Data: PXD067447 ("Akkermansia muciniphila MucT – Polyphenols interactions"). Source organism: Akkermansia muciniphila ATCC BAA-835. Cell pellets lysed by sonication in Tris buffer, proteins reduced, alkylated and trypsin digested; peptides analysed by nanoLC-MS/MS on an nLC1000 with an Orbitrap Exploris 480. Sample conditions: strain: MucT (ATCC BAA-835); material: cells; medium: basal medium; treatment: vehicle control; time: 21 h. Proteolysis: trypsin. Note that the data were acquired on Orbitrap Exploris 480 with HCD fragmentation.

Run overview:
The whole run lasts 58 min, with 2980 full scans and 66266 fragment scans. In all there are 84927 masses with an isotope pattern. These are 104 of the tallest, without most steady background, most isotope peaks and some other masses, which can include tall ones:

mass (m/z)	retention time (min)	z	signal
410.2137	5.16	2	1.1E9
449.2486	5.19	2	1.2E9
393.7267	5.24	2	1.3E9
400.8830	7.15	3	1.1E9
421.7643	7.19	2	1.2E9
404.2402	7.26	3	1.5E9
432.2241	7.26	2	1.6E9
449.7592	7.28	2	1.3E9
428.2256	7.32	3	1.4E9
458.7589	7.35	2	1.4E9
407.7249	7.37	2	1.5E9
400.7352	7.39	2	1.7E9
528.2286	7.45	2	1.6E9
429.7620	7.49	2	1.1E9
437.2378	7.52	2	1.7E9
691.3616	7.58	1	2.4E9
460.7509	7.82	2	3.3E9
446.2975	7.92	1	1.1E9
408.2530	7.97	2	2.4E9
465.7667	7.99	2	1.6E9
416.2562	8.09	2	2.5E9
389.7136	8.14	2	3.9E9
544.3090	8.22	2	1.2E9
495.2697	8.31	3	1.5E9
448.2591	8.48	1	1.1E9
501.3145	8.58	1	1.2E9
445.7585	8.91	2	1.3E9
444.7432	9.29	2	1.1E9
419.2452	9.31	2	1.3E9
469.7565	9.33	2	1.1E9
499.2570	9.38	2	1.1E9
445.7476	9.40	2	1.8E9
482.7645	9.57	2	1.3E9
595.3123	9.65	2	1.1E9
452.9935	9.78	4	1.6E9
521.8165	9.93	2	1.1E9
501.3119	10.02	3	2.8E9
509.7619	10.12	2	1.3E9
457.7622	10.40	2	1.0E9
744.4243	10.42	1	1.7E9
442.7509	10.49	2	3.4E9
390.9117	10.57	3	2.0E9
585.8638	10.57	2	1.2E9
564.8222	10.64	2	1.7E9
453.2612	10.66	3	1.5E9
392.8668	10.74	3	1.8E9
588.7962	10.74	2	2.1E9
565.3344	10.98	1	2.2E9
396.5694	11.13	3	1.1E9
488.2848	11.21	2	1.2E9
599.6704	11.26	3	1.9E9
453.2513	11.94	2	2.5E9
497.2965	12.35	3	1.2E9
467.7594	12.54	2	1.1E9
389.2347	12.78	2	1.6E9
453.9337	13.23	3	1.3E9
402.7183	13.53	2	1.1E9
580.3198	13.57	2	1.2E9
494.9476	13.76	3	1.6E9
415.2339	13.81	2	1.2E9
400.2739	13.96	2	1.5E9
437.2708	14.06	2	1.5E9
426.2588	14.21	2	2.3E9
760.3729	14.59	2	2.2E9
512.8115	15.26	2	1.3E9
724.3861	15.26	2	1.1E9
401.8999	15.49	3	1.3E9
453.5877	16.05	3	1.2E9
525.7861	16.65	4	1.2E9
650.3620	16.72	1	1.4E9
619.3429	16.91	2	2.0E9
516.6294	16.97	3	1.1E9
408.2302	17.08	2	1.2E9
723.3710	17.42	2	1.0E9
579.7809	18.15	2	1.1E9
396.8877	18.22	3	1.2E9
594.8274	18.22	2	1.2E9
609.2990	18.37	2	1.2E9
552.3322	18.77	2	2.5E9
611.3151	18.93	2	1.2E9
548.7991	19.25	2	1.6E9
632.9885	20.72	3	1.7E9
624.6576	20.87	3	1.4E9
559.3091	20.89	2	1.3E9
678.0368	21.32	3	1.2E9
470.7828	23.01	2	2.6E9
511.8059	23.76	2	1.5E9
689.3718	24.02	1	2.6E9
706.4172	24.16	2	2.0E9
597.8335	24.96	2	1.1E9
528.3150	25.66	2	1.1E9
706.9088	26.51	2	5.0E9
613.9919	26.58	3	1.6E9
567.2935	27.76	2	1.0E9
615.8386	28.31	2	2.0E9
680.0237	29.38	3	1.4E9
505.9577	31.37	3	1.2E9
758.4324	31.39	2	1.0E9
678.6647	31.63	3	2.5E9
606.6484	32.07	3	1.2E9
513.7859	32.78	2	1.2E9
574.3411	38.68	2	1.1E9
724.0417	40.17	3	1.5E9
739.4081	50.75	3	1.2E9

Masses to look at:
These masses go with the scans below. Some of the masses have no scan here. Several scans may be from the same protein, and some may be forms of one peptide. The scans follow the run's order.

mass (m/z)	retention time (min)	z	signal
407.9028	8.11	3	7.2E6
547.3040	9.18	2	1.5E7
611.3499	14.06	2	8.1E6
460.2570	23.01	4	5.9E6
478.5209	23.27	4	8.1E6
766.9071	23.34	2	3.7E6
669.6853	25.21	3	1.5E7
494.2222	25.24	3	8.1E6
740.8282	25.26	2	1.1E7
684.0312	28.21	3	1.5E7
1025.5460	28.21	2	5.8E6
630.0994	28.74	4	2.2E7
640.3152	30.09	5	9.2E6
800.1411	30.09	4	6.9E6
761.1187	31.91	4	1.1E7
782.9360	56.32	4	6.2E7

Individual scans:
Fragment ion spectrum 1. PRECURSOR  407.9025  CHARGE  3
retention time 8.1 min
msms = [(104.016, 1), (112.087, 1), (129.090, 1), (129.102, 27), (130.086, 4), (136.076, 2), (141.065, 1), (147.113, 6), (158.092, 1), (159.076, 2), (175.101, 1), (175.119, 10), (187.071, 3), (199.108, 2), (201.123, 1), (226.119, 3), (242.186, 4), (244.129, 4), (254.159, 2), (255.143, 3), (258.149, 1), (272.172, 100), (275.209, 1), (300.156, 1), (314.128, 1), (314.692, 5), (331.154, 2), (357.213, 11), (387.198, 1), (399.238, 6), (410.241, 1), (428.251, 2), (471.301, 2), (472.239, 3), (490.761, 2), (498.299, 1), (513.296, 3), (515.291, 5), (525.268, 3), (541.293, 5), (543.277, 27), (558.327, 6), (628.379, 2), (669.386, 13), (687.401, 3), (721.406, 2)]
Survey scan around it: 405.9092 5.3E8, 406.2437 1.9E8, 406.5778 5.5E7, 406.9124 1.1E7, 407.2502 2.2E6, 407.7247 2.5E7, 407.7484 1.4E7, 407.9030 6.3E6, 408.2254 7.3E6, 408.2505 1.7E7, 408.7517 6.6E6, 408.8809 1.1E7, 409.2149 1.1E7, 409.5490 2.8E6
Interpretation: KIGTTYSAKPR (0.99)
Source protein: Uncharacterized protein (Amuc_0326, B2UMW0)
Ions assigned: imm. R-NH3 112.087 | imm. Y 136.076 | int(GT-H2O) 141.065 | y1-NH3 158.092 | int(GT) 159.076 | y1 175.119 | b2 242.186 | y2-H2O 254.159 | y2-NH3 255.143 | y2 272.172 | y4 471.301 | y9²⁺ 490.761 | b10-H2O²⁺ 515.291 | y6 721.406

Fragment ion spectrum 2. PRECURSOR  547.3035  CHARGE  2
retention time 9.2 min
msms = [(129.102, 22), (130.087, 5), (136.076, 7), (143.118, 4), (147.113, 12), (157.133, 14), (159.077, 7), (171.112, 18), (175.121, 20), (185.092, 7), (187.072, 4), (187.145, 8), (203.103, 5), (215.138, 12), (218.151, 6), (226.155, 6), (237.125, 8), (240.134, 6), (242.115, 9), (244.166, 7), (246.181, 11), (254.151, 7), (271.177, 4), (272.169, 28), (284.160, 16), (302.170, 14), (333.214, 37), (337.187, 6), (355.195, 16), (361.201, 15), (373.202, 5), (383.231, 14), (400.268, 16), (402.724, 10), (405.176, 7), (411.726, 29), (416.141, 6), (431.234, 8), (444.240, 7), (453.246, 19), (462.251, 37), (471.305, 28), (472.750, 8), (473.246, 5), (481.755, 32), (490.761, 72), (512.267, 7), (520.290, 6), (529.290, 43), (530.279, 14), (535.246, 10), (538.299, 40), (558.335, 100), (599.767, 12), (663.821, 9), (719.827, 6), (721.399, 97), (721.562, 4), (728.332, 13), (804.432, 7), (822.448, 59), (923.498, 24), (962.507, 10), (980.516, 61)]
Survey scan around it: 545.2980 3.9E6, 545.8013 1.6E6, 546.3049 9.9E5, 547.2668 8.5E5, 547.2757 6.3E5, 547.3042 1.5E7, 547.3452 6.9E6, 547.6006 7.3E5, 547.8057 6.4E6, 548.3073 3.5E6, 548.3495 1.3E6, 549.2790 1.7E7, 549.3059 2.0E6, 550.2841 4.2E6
Relative to scan 1, this peptide measures about 128.09 Da lighter. Recurring here: scan 1's y1, y2, y4, y6 and y9²⁺.
Interpretation: IGTTYSAKPR (0.99)
Source protein: Uncharacterized protein (Amuc_0326, B2UMW0)
Ions assigned: imm. Y 136.076 | a2 143.118 | int(GT) 159.077 | b2 171.112 | y1 175.121 | int(TT-H2O) 185.092 | int(TT) 203.103 | int(KP) 226.155 | a3 244.166 | b3-H2O 254.151 | y2 272.169 | b4-H2O 355.195 | y6²⁺ 361.201 | b4 373.202 | y3 400.268 | b8-H2O²⁺ 402.724 | b8²⁺ 411.726 | y8-H2O²⁺ 453.246 | y8²⁺ 462.251 | y4 471.305 | y9-H2O²⁺ 481.755 | y9²⁺ 490.761 | precursor-H2O²⁺ 538.299 | y5 558.335 | y6 721.399 | b8-H2O 804.432 | b8 822.448 | y8 923.498 | y9-H2O 962.507 | y9 980.516

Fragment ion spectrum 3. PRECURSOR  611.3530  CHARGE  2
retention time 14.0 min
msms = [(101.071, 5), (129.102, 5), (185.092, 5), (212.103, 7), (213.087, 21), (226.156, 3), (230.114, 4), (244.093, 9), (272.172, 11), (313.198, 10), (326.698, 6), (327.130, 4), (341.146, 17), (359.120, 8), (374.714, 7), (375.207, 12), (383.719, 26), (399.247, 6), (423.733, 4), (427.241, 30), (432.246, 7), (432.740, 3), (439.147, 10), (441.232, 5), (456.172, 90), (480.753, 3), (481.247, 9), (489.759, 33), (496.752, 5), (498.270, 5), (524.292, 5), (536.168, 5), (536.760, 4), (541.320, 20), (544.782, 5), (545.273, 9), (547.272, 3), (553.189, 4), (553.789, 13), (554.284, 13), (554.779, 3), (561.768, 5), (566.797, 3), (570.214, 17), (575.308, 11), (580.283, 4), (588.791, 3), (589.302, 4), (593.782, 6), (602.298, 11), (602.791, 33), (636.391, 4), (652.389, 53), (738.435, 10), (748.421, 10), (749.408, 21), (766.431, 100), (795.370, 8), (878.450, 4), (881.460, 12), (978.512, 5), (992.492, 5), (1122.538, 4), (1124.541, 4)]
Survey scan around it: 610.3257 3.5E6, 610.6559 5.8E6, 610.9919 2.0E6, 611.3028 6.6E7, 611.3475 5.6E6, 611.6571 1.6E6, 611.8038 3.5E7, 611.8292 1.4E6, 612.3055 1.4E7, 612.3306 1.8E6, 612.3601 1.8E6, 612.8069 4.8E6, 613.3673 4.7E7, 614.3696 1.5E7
Interpretation: KIGTTYSAKPR (0.60)
Source protein: Uncharacterized protein (Amuc_0326, B2UMW0), if the peptide is right
Ions assigned: y2 272.172 | b10²⁺ 524.292

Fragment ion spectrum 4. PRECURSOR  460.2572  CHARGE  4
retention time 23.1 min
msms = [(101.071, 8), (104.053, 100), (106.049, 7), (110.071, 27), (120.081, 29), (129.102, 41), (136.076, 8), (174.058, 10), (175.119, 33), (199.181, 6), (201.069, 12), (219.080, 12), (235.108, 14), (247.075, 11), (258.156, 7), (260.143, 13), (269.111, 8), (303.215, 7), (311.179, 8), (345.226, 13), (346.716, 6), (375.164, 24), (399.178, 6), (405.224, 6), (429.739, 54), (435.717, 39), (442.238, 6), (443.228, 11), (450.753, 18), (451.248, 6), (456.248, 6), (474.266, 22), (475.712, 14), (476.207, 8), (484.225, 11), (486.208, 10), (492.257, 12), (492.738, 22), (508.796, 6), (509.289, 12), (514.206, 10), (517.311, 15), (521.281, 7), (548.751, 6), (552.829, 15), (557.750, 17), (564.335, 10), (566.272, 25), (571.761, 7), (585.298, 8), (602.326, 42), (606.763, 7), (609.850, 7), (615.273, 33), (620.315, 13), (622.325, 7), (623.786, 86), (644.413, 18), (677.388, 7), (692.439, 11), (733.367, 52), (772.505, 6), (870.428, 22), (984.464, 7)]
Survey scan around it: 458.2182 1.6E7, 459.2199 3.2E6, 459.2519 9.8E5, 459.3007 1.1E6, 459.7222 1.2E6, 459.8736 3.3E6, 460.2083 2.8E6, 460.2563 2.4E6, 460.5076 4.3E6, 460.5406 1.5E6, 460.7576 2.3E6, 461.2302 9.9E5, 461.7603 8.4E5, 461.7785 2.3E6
Interpretation: TRFSQNANFKDLLKR (0.99)
Source protein: Uncharacterized protein (Amuc_0326, B2UMW0)
Ions assigned: imm. Q 101.071 | imm. F 120.081 | y1 175.119 | b2 258.156 | y2 303.215 | b3 405.224 | b4 492.257 | y8-NH3²⁺ 508.796 | y8²⁺ 517.311 | y9²⁺ 552.829 | y10²⁺ 609.850 | b5 620.315 | y5 644.413 | y6 772.505

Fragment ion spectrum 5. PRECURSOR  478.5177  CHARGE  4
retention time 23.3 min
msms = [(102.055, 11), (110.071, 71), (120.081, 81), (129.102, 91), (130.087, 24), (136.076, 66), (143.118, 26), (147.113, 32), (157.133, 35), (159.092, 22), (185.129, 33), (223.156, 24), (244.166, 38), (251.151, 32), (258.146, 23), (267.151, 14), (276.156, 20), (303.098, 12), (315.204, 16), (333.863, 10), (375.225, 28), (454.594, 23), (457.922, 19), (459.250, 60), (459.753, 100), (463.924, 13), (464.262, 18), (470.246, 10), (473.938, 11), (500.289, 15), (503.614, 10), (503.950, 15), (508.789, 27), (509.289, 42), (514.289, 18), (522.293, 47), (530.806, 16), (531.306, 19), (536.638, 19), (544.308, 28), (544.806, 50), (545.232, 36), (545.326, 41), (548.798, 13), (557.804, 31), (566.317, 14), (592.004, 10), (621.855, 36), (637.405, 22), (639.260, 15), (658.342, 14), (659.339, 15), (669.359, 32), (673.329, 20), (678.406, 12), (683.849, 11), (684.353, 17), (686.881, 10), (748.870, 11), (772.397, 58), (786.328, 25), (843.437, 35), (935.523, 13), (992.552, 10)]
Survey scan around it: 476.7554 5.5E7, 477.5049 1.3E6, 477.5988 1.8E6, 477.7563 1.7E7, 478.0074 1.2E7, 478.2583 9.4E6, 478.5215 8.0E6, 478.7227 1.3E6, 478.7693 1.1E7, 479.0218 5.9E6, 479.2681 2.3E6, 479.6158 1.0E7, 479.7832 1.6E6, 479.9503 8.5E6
Interpretation: HLKLRDTYSKFFVEK (0.99)
Source protein: Uncharacterized protein (Amuc_0326, B2UMW0)
Ions assigned: imm. E 102.055 | imm. H 110.071 | imm. F 120.081 | y1-H2O 129.102 | y1-NH3 130.087 | imm. Y 136.076 | y1 147.113 | a2 223.156 | b2 251.151 | y2-H2O 258.146 | y2 276.156 | y3 375.225 | b11³⁺ 463.924 | b11³⁺ M+1 464.262 | b8²⁺ 514.289 | y4 522.293 | b9-H2O²⁺ 548.798 | b9²⁺ 557.804 | y14³⁺ 592.004 | b10²⁺ 621.855 | y5 669.359

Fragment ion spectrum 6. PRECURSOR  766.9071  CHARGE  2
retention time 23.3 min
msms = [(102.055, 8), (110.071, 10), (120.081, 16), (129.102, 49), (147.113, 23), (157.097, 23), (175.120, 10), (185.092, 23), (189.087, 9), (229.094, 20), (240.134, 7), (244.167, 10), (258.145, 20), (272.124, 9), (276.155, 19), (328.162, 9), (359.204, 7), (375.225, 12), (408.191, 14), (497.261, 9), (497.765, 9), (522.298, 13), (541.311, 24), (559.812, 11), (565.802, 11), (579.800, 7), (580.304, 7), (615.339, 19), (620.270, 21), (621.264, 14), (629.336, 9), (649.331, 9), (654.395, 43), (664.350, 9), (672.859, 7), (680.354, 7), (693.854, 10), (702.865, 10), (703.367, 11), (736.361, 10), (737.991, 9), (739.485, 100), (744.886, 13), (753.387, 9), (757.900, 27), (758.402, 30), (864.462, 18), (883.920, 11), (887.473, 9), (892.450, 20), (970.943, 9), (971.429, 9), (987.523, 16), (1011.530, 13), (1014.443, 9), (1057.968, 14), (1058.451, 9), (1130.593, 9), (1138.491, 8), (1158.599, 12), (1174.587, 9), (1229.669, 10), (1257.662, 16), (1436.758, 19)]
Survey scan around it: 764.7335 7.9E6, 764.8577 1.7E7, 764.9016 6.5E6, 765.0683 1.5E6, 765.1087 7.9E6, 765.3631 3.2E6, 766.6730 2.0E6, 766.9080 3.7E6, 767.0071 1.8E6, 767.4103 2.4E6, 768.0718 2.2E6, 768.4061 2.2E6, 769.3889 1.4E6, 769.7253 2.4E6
Compared with scan 5, this peptide measures about 378.24 Da lighter. Recurring here: that scan's y1, y2, y3 and y4.
Interpretation: LRDTYSKFFVEK (0.99)
Source protein: Uncharacterized protein (Amuc_0326, B2UMW0)
Ions assigned: imm. E 102.055 | imm. F 120.081 | y1-H2O 129.102 | y1 147.113 | y2-H2O 258.145 | y2 276.155 | y3 375.225 | b8-H2O²⁺ 497.261 | b8-H2O²⁺ M+1 497.765 | y4 522.298 | y9-H2O²⁺ 565.802 | b9²⁺ 579.800 | b9²⁺ M+1 580.304 | b10²⁺ 629.336 | b5 649.331 | b11²⁺ 693.854 | b6 736.361 | precursor-H2O²⁺ 757.900 | precursor-NH3²⁺ 758.402 | b7 864.462 | b8 1011.530 | y9-H2O 1130.593 | b9 1158.599 | a10 1229.669 | b10 1257.662

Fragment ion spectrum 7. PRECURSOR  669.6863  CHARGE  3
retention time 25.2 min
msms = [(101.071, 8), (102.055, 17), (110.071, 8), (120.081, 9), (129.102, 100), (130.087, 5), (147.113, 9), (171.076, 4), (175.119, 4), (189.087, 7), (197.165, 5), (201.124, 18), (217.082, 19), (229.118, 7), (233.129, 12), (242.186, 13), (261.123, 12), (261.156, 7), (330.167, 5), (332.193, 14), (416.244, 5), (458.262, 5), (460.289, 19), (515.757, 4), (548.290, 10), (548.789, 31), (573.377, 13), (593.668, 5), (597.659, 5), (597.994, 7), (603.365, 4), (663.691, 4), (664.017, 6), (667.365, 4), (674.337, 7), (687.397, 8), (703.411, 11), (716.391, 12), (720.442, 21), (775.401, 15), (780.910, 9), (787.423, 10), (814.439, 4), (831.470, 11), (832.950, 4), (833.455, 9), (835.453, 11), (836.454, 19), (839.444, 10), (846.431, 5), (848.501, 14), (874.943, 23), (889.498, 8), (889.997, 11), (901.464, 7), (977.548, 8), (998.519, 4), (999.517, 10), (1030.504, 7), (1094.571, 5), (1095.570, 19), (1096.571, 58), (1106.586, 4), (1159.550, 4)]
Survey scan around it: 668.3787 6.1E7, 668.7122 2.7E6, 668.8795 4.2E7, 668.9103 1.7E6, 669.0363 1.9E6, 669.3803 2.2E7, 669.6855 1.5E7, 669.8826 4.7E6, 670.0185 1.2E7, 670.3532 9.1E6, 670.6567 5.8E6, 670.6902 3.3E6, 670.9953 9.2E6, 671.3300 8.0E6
Interpretation: TDLKSELNEEQFIKANK (0.99)
Source protein: Uncharacterized protein (Amuc_0326, B2UMW0)
Ions assigned: imm. Q 101.071 | imm. E 102.055 | imm. F 120.081 | y1-H2O 129.102 | y1-NH3 130.087 | y1 147.113 | a2 189.087 | b2 217.082 | y2 261.156 | b3 330.167 | y3 332.193 | y7-NH3²⁺ 416.244 | b4 458.262 | y4 460.289 | b9²⁺ 515.757 | y5 573.377 | y15³⁺ 597.659 | y15³⁺ M+1 597.994 | precursor-NH3³⁺ 664.017 | y11²⁺ 667.365 | b6 674.337 | y6-NH3 703.411 | y6 720.442 | y13²⁺ 775.401 | b7 787.423 | y7-NH3 831.470 | y14²⁺ 839.444 | y7 848.501 | b8 901.464 | y8 977.548 | b9 1030.504 | y9 1106.586 | b10 1159.550

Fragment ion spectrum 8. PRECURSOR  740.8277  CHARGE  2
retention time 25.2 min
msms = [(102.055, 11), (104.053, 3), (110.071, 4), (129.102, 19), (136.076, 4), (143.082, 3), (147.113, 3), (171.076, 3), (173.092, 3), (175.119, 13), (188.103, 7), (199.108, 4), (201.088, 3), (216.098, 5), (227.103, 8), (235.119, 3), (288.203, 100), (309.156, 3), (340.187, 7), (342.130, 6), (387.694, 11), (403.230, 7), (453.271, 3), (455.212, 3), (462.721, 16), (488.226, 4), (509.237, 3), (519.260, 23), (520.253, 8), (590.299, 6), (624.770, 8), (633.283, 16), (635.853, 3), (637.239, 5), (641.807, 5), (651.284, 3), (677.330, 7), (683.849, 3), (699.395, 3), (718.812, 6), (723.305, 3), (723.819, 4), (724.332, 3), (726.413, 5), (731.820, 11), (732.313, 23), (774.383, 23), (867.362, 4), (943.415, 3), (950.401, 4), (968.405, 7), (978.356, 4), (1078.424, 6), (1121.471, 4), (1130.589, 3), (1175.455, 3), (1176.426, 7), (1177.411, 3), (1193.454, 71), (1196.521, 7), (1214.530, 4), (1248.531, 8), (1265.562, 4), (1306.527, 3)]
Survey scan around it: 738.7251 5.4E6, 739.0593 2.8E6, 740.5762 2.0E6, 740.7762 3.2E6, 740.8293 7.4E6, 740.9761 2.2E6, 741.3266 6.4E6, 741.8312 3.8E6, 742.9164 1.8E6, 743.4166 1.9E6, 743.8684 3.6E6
Interpretation: NTPEDCFRDDLR (0.90)
Source protein: Uncharacterized protein (Amuc_0326, B2UMW0)
Ions assigned: imm. E 102.055 | y1 175.119 | a2 188.103 | int(TP) 199.108 | b2 216.098 | int(PE) 227.103 | y2 288.203 | int(PED) 342.130 | y3 403.230 | y7²⁺ 462.721 | y10-NH3²⁺ 624.770 | y10²⁺ 633.283 | precursor-H2O²⁺ 731.820 | precursor-NH3²⁺ 732.313 | b9 1078.424 | b10-NH3 1176.426 | b10 1193.454 | y10-NH3 1248.531 | y10 1265.562 | b11 1306.527
Likely interfering peptide: EAAPHYTDTIDPELIKPTPKPTPPNAEPSAPGSMK [z=5] - y1 147.113 | b2 201.088 | y5 519.260 | y6 590.299 | y7 677.330 | y8 774.383 | b11 1214.530

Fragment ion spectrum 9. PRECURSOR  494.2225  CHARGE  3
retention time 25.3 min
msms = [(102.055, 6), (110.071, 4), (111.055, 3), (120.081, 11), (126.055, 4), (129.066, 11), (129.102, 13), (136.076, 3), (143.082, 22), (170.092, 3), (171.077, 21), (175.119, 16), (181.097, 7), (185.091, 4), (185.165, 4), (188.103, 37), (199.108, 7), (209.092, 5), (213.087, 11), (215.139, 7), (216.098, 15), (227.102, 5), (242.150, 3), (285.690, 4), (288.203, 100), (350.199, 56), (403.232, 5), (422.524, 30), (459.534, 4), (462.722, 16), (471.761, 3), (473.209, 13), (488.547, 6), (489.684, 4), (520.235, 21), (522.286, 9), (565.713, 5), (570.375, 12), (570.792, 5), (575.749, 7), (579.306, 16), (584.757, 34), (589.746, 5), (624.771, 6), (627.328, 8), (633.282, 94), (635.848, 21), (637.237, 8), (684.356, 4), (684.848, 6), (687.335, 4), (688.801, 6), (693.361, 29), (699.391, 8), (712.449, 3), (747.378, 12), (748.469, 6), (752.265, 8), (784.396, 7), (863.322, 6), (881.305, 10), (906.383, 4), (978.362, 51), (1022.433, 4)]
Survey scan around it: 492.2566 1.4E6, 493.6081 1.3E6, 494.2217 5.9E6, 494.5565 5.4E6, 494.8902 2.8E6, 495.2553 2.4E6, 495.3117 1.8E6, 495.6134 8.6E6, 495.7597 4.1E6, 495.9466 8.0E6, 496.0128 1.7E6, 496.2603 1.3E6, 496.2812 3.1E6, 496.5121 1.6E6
Same neutral mass as scan 8, in a different charge state and at about the same time. The peaks in common include that scan's b2, y1, y2, y3, y7²⁺ and y10²⁺.
Interpretation: NTPEDCFRDDLR (0.99)
Source protein: Uncharacterized protein (Amuc_0326, B2UMW0)
Ions assigned: imm. E 102.055 | imm. F 120.081 | y1 175.119 | int(TP-H2O) 181.097 | a2 188.103 | int(TP) 199.108 | int(PE-H2O) 209.092 | b2 216.098 | int(PE) 227.102 | y2 288.203 | y3 403.232 | y10³⁺ 422.524 | y7²⁺ 462.722 | precursor-NH3³⁺ 488.547 | y8²⁺ 520.235 | y9-H2O²⁺ 575.749 | y9²⁺ 584.757 | y10-NH3²⁺ 624.771 | y10²⁺ 633.282 | y8-NH3 1022.433

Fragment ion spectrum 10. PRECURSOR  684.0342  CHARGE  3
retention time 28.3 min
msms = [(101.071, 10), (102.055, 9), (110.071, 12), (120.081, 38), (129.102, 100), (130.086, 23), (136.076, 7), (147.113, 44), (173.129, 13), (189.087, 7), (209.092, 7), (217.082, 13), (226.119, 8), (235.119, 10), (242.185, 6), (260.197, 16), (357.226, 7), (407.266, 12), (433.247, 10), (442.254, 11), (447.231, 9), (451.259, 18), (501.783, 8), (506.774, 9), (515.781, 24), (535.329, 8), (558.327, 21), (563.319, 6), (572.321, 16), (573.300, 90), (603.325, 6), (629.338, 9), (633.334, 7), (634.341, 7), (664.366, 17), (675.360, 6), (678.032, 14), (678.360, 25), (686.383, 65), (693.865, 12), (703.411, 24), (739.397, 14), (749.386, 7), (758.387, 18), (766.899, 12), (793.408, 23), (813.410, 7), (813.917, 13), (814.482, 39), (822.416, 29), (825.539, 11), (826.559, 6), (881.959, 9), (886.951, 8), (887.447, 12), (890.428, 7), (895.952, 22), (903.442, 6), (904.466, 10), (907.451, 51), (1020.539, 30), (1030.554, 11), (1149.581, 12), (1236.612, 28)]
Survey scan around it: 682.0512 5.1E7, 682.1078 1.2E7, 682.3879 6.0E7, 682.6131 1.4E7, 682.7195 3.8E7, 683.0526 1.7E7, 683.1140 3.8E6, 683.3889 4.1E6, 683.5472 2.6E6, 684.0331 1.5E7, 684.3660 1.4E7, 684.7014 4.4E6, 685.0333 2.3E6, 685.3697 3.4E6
Interpretation: SLRTDLKSELNEEQFIK (0.99)
Source protein: Uncharacterized protein (Amuc_0326, B2UMW0)
Ions assigned: imm. Q 101.071 | imm. E 102.055 | imm. F 120.081 | y1-H2O 129.102 | y1-NH3 130.086 | y1 147.113 | a2 173.129 | int(TD-CO) 189.087 | int(TD) 217.082 | y2-H2O 242.185 | y2 260.197 | b3 357.226 | y3 407.266 | b8-H2O²⁺ 442.254 | b8²⁺ 451.259 | b9-H2O²⁺ 506.774 | b9²⁺ 515.781 | y4 535.329 | b10-H2O²⁺ 563.319 | b10²⁺ 572.321 | b5 573.300 | b11²⁺ 629.338 | y5 664.366 | precursor-H2O³⁺ 678.032 | precursor-NH3³⁺ 678.360 | b6 686.383 | b12²⁺ 693.865 | y12²⁺ 739.397 | b13-H2O²⁺ 749.386 | b13²⁺ 758.387 | y6 793.408 | b14-H2O²⁺ 813.410 | b14-H2O²⁺ M+1 813.917 | b7 814.482 | b14²⁺ 822.416 | b15-H2O²⁺ 886.951 | b15-H2O²⁺ M+1 887.447 | y7-NH3 890.428 | b15²⁺ 895.952 | y7 907.451 | y8 1020.539 | b9 1030.554 | y9 1149.581 | y10 1236.612

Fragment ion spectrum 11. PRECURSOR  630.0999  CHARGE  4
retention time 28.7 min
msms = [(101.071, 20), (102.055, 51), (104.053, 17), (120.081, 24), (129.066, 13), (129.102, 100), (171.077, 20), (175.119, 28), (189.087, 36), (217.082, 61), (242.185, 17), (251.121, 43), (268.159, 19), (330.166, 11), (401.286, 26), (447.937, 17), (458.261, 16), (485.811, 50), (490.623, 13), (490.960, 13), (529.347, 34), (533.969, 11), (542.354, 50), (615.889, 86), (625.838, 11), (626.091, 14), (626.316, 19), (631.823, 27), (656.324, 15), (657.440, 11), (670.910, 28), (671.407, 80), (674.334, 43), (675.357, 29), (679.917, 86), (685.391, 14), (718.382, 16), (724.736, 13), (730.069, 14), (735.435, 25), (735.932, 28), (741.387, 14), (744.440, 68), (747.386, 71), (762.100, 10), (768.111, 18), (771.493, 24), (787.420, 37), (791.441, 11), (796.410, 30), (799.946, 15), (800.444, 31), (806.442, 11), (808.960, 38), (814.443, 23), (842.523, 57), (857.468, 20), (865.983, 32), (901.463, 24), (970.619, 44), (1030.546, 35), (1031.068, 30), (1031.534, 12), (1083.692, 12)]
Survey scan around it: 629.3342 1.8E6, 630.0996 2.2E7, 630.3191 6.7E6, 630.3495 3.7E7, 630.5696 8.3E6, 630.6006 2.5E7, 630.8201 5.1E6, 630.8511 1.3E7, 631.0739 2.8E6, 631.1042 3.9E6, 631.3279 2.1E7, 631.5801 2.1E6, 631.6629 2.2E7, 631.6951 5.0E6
Against scan 7, this peptide measures about 510.33 Da heavier. Shared peaks include scan 7's b2, b3, b4, b6, b7 and b8. Shifted by that mass: that scan's y1 to 657.440 (y5 here), y2 to 771.493 (y6 here), y3 to 842.523 (y7 here), y4 to 970.619 (y8 here), y5 to 1083.692 (y9 here).
Interpretation: TDLKSELNEEQFIKANKQLLR (0.99)
Source protein: Uncharacterized protein (Amuc_0326, B2UMW0)
Ions assigned: imm. Q 101.071 | imm. E 102.055 | imm. F 120.081 | y1 175.119 | a2 189.087 | b2 217.082 | int(LK) 242.185 | b3 330.166 | y3 401.286 | b4 458.261 | y8²⁺ 485.811 | y4 529.347 | y9²⁺ 542.354 | y10²⁺ 615.889 | precursor-NH3⁴⁺ 625.838 | precursor-NH3⁴⁺ M+1 626.091 | b6-H2O 656.324 | y5 657.440 | y11-NH3²⁺ 671.407 | b6 674.334 | y11²⁺ 679.917 | y18³⁺ 730.069 | y12-H2O²⁺ 735.435 | y12-NH3²⁺ 735.932 | y12²⁺ 744.440 | y6 771.493 | b7 787.420 | y13-H2O²⁺ 799.946 | y13-NH3²⁺ 800.444 | y13²⁺ 808.960 | y7 842.523 | y14-NH3²⁺ 857.468 | y14²⁺ 865.983 | b8 901.463 | y8 970.619 | y9 1083.692

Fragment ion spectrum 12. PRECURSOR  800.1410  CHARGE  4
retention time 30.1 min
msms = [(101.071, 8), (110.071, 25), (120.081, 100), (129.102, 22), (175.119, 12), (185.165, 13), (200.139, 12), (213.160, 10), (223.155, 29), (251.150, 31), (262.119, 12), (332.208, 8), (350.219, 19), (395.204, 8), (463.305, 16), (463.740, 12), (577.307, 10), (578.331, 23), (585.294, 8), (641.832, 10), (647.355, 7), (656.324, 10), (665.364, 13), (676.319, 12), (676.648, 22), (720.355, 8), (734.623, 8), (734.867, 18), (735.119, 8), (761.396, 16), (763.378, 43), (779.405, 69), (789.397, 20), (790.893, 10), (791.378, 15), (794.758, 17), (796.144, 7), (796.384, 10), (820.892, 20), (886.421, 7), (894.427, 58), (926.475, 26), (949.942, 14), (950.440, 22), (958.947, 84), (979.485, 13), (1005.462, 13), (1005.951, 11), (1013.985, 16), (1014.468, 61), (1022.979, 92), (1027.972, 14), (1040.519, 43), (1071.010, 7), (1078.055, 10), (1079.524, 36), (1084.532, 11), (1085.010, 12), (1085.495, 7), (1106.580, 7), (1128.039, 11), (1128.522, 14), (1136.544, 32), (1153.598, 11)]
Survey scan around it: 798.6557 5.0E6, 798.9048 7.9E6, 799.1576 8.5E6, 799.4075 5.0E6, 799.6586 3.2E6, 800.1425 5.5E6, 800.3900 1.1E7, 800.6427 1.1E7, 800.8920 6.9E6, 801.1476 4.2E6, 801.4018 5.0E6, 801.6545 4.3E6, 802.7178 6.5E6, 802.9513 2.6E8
Interpretation: HIVIDSNFNIQEFDNELHKDNNETRR (0.99)
Source protein: Uncharacterized protein (Amuc_0326, B2UMW0)
Ions assigned: imm. Q 101.071 | imm. H 110.071 | imm. F 120.081 | y1 175.119 | int(IV-CO) 185.165 | int(IV) 213.160 | a2 223.155 | b2 251.150 | int(NF) 262.119 | b3-H2O 332.208 | b3 350.219 | y6²⁺ 395.204 | b4 463.305 | b8²⁺ 463.740 | b10²⁺ 577.307 | b5 578.331 | y9²⁺ 585.294 | y10²⁺ 641.832 | b6-H2O 647.355 | b6 665.364 | b7-H2O 761.396 | y12²⁺ 763.378 | b7 779.405 | y6 789.397 | y13²⁺ 820.892 | y7-H2O 886.421 | y14²⁺ 894.427 | b8 926.475 | b16-NH3²⁺ 949.942 | y15-NH3²⁺ 950.440 | y15²⁺ 958.947 | y16-NH3²⁺ 1014.468 | y16²⁺ 1022.979 | b9 1040.519 | y17-NH3²⁺ 1071.010 | y17²⁺ 1079.524 | y18-NH3²⁺ 1128.039 | y18²⁺ 1136.544 | b10 1153.598

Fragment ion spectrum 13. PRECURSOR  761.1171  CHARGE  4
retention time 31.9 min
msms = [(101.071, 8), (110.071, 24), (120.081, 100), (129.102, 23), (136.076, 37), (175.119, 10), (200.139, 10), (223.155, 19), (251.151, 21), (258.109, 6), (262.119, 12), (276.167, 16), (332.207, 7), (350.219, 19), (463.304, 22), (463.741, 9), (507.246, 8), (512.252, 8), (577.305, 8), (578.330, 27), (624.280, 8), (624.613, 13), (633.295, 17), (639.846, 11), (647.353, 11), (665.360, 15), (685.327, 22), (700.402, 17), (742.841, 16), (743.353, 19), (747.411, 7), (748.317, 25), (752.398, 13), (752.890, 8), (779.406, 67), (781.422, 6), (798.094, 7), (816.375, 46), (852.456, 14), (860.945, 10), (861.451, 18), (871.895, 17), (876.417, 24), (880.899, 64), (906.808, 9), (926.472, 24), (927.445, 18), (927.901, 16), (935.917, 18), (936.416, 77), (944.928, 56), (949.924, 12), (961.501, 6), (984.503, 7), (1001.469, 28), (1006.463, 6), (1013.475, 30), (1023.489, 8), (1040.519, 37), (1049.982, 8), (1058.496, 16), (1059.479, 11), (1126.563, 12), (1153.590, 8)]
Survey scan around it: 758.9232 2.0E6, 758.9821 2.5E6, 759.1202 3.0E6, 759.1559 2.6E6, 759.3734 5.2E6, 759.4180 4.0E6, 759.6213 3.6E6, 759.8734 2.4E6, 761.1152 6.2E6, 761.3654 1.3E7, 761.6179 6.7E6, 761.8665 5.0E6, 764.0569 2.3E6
Relative to scan 12, the neutral mass is about 156.10 Da lighter. Shared peaks include scan 12's b5, b6, b7, b8, b8²⁺, b9, b10²⁺ and y1. Moved by the same mass, divided by the ion's charge: that scan's y6 to 633.295 (y5 here), y9²⁺ to 507.246 (y8²⁺ here), y12²⁺ to 685.327 (y11²⁺ here), y13²⁺ to 742.841 (y12²⁺ here), y14²⁺ to 816.375 (y13²⁺ here).
Interpretation: HIVIDSNFNIQEFDNELHKDNNETR (0.99)
Source protein: Uncharacterized protein (Amuc_0326, B2UMW0)
Ions assigned: imm. Q 101.071 | imm. H 110.071 | imm. F 120.081 | y1 175.119 | a2 223.155 | b2 251.151 | int(QE) 258.109 | int(NF) 262.119 | y2 276.167 | b3-H2O 332.207 | b3 350.219 | b4 463.304 | b8²⁺ 463.741 | y8²⁺ 507.246 | b9-NH3²⁺ 512.252 | b10²⁺ 577.305 | b5 578.330 | y5 633.295 | b6-H2O 647.353 | b6 665.360 | y11²⁺ 685.327 | y12²⁺ 742.841 | y6 748.317 | b7 779.406 | y13²⁺ 816.375 | y14-H2O²⁺ 871.895 | y7 876.417 | y14²⁺ 880.899 | b8 926.472 | y15-H2O²⁺ 935.917 | y15-NH3²⁺ 936.416 | y15²⁺ 944.928 | b16-NH3²⁺ 949.924 | y16²⁺ 1001.469 | y8 1013.475 | b9-NH3 1023.489 | b9 1040.519 | y17-NH3²⁺ 1049.982 | y17²⁺ 1058.496 | y9 1126.563

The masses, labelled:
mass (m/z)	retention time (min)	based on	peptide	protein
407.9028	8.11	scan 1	KIGTTYSAKPR	Uncharacterized protein (B2UMW0)
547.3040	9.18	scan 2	IGTTYSAKPR	Uncharacterized protein (B2UMW0)
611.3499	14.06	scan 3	KIGTTYSAKPR (uncertain)	Uncharacterized protein (B2UMW0), if the peptide is right
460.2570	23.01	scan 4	TRFSQNANFKDLLKR	Uncharacterized protein (B2UMW0)
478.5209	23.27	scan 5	HLKLRDTYSKFFVEK	Uncharacterized protein (B2UMW0)
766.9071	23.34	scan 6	LRDTYSKFFVEK	Uncharacterized protein (B2UMW0)
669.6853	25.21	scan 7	TDLKSELNEEQFIKANK	Uncharacterized protein (B2UMW0)
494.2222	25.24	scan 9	NTPEDCFRDDLR	Uncharacterized protein (B2UMW0)
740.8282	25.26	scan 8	NTPEDCFRDDLR	Uncharacterized protein (B2UMW0)
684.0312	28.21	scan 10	SLRTDLKSELNEEQFIK	Uncharacterized protein (B2UMW0)
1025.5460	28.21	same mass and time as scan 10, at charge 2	SLRTDLKSELNEEQFIK	Uncharacterized protein (B2UMW0)
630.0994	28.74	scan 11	TDLKSELNEEQFIKANKQLLR	Uncharacterized protein (B2UMW0)
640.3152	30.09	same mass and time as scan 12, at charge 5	HIVIDSNFNIQEFDNELHKDNNETRR	Uncharacterized protein (B2UMW0)
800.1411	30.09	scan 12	HIVIDSNFNIQEFDNELHKDNNETRR	Uncharacterized protein (B2UMW0)
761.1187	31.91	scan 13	HIVIDSNFNIQEFDNELHKDNNETR	Uncharacterized protein (B2UMW0)
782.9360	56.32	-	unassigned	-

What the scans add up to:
- Scans 1, 2, 4, 5, 6, 7, 8, 9, 10, 11, 12 and 13: 11 peptides of Uncharacterized protein (Amuc_0326, B2UMW0). These scans cover residues 3-17, 90-115, 178-192, 197-232 and 286-296 of its 371 residues. Scan 3 may belong here too.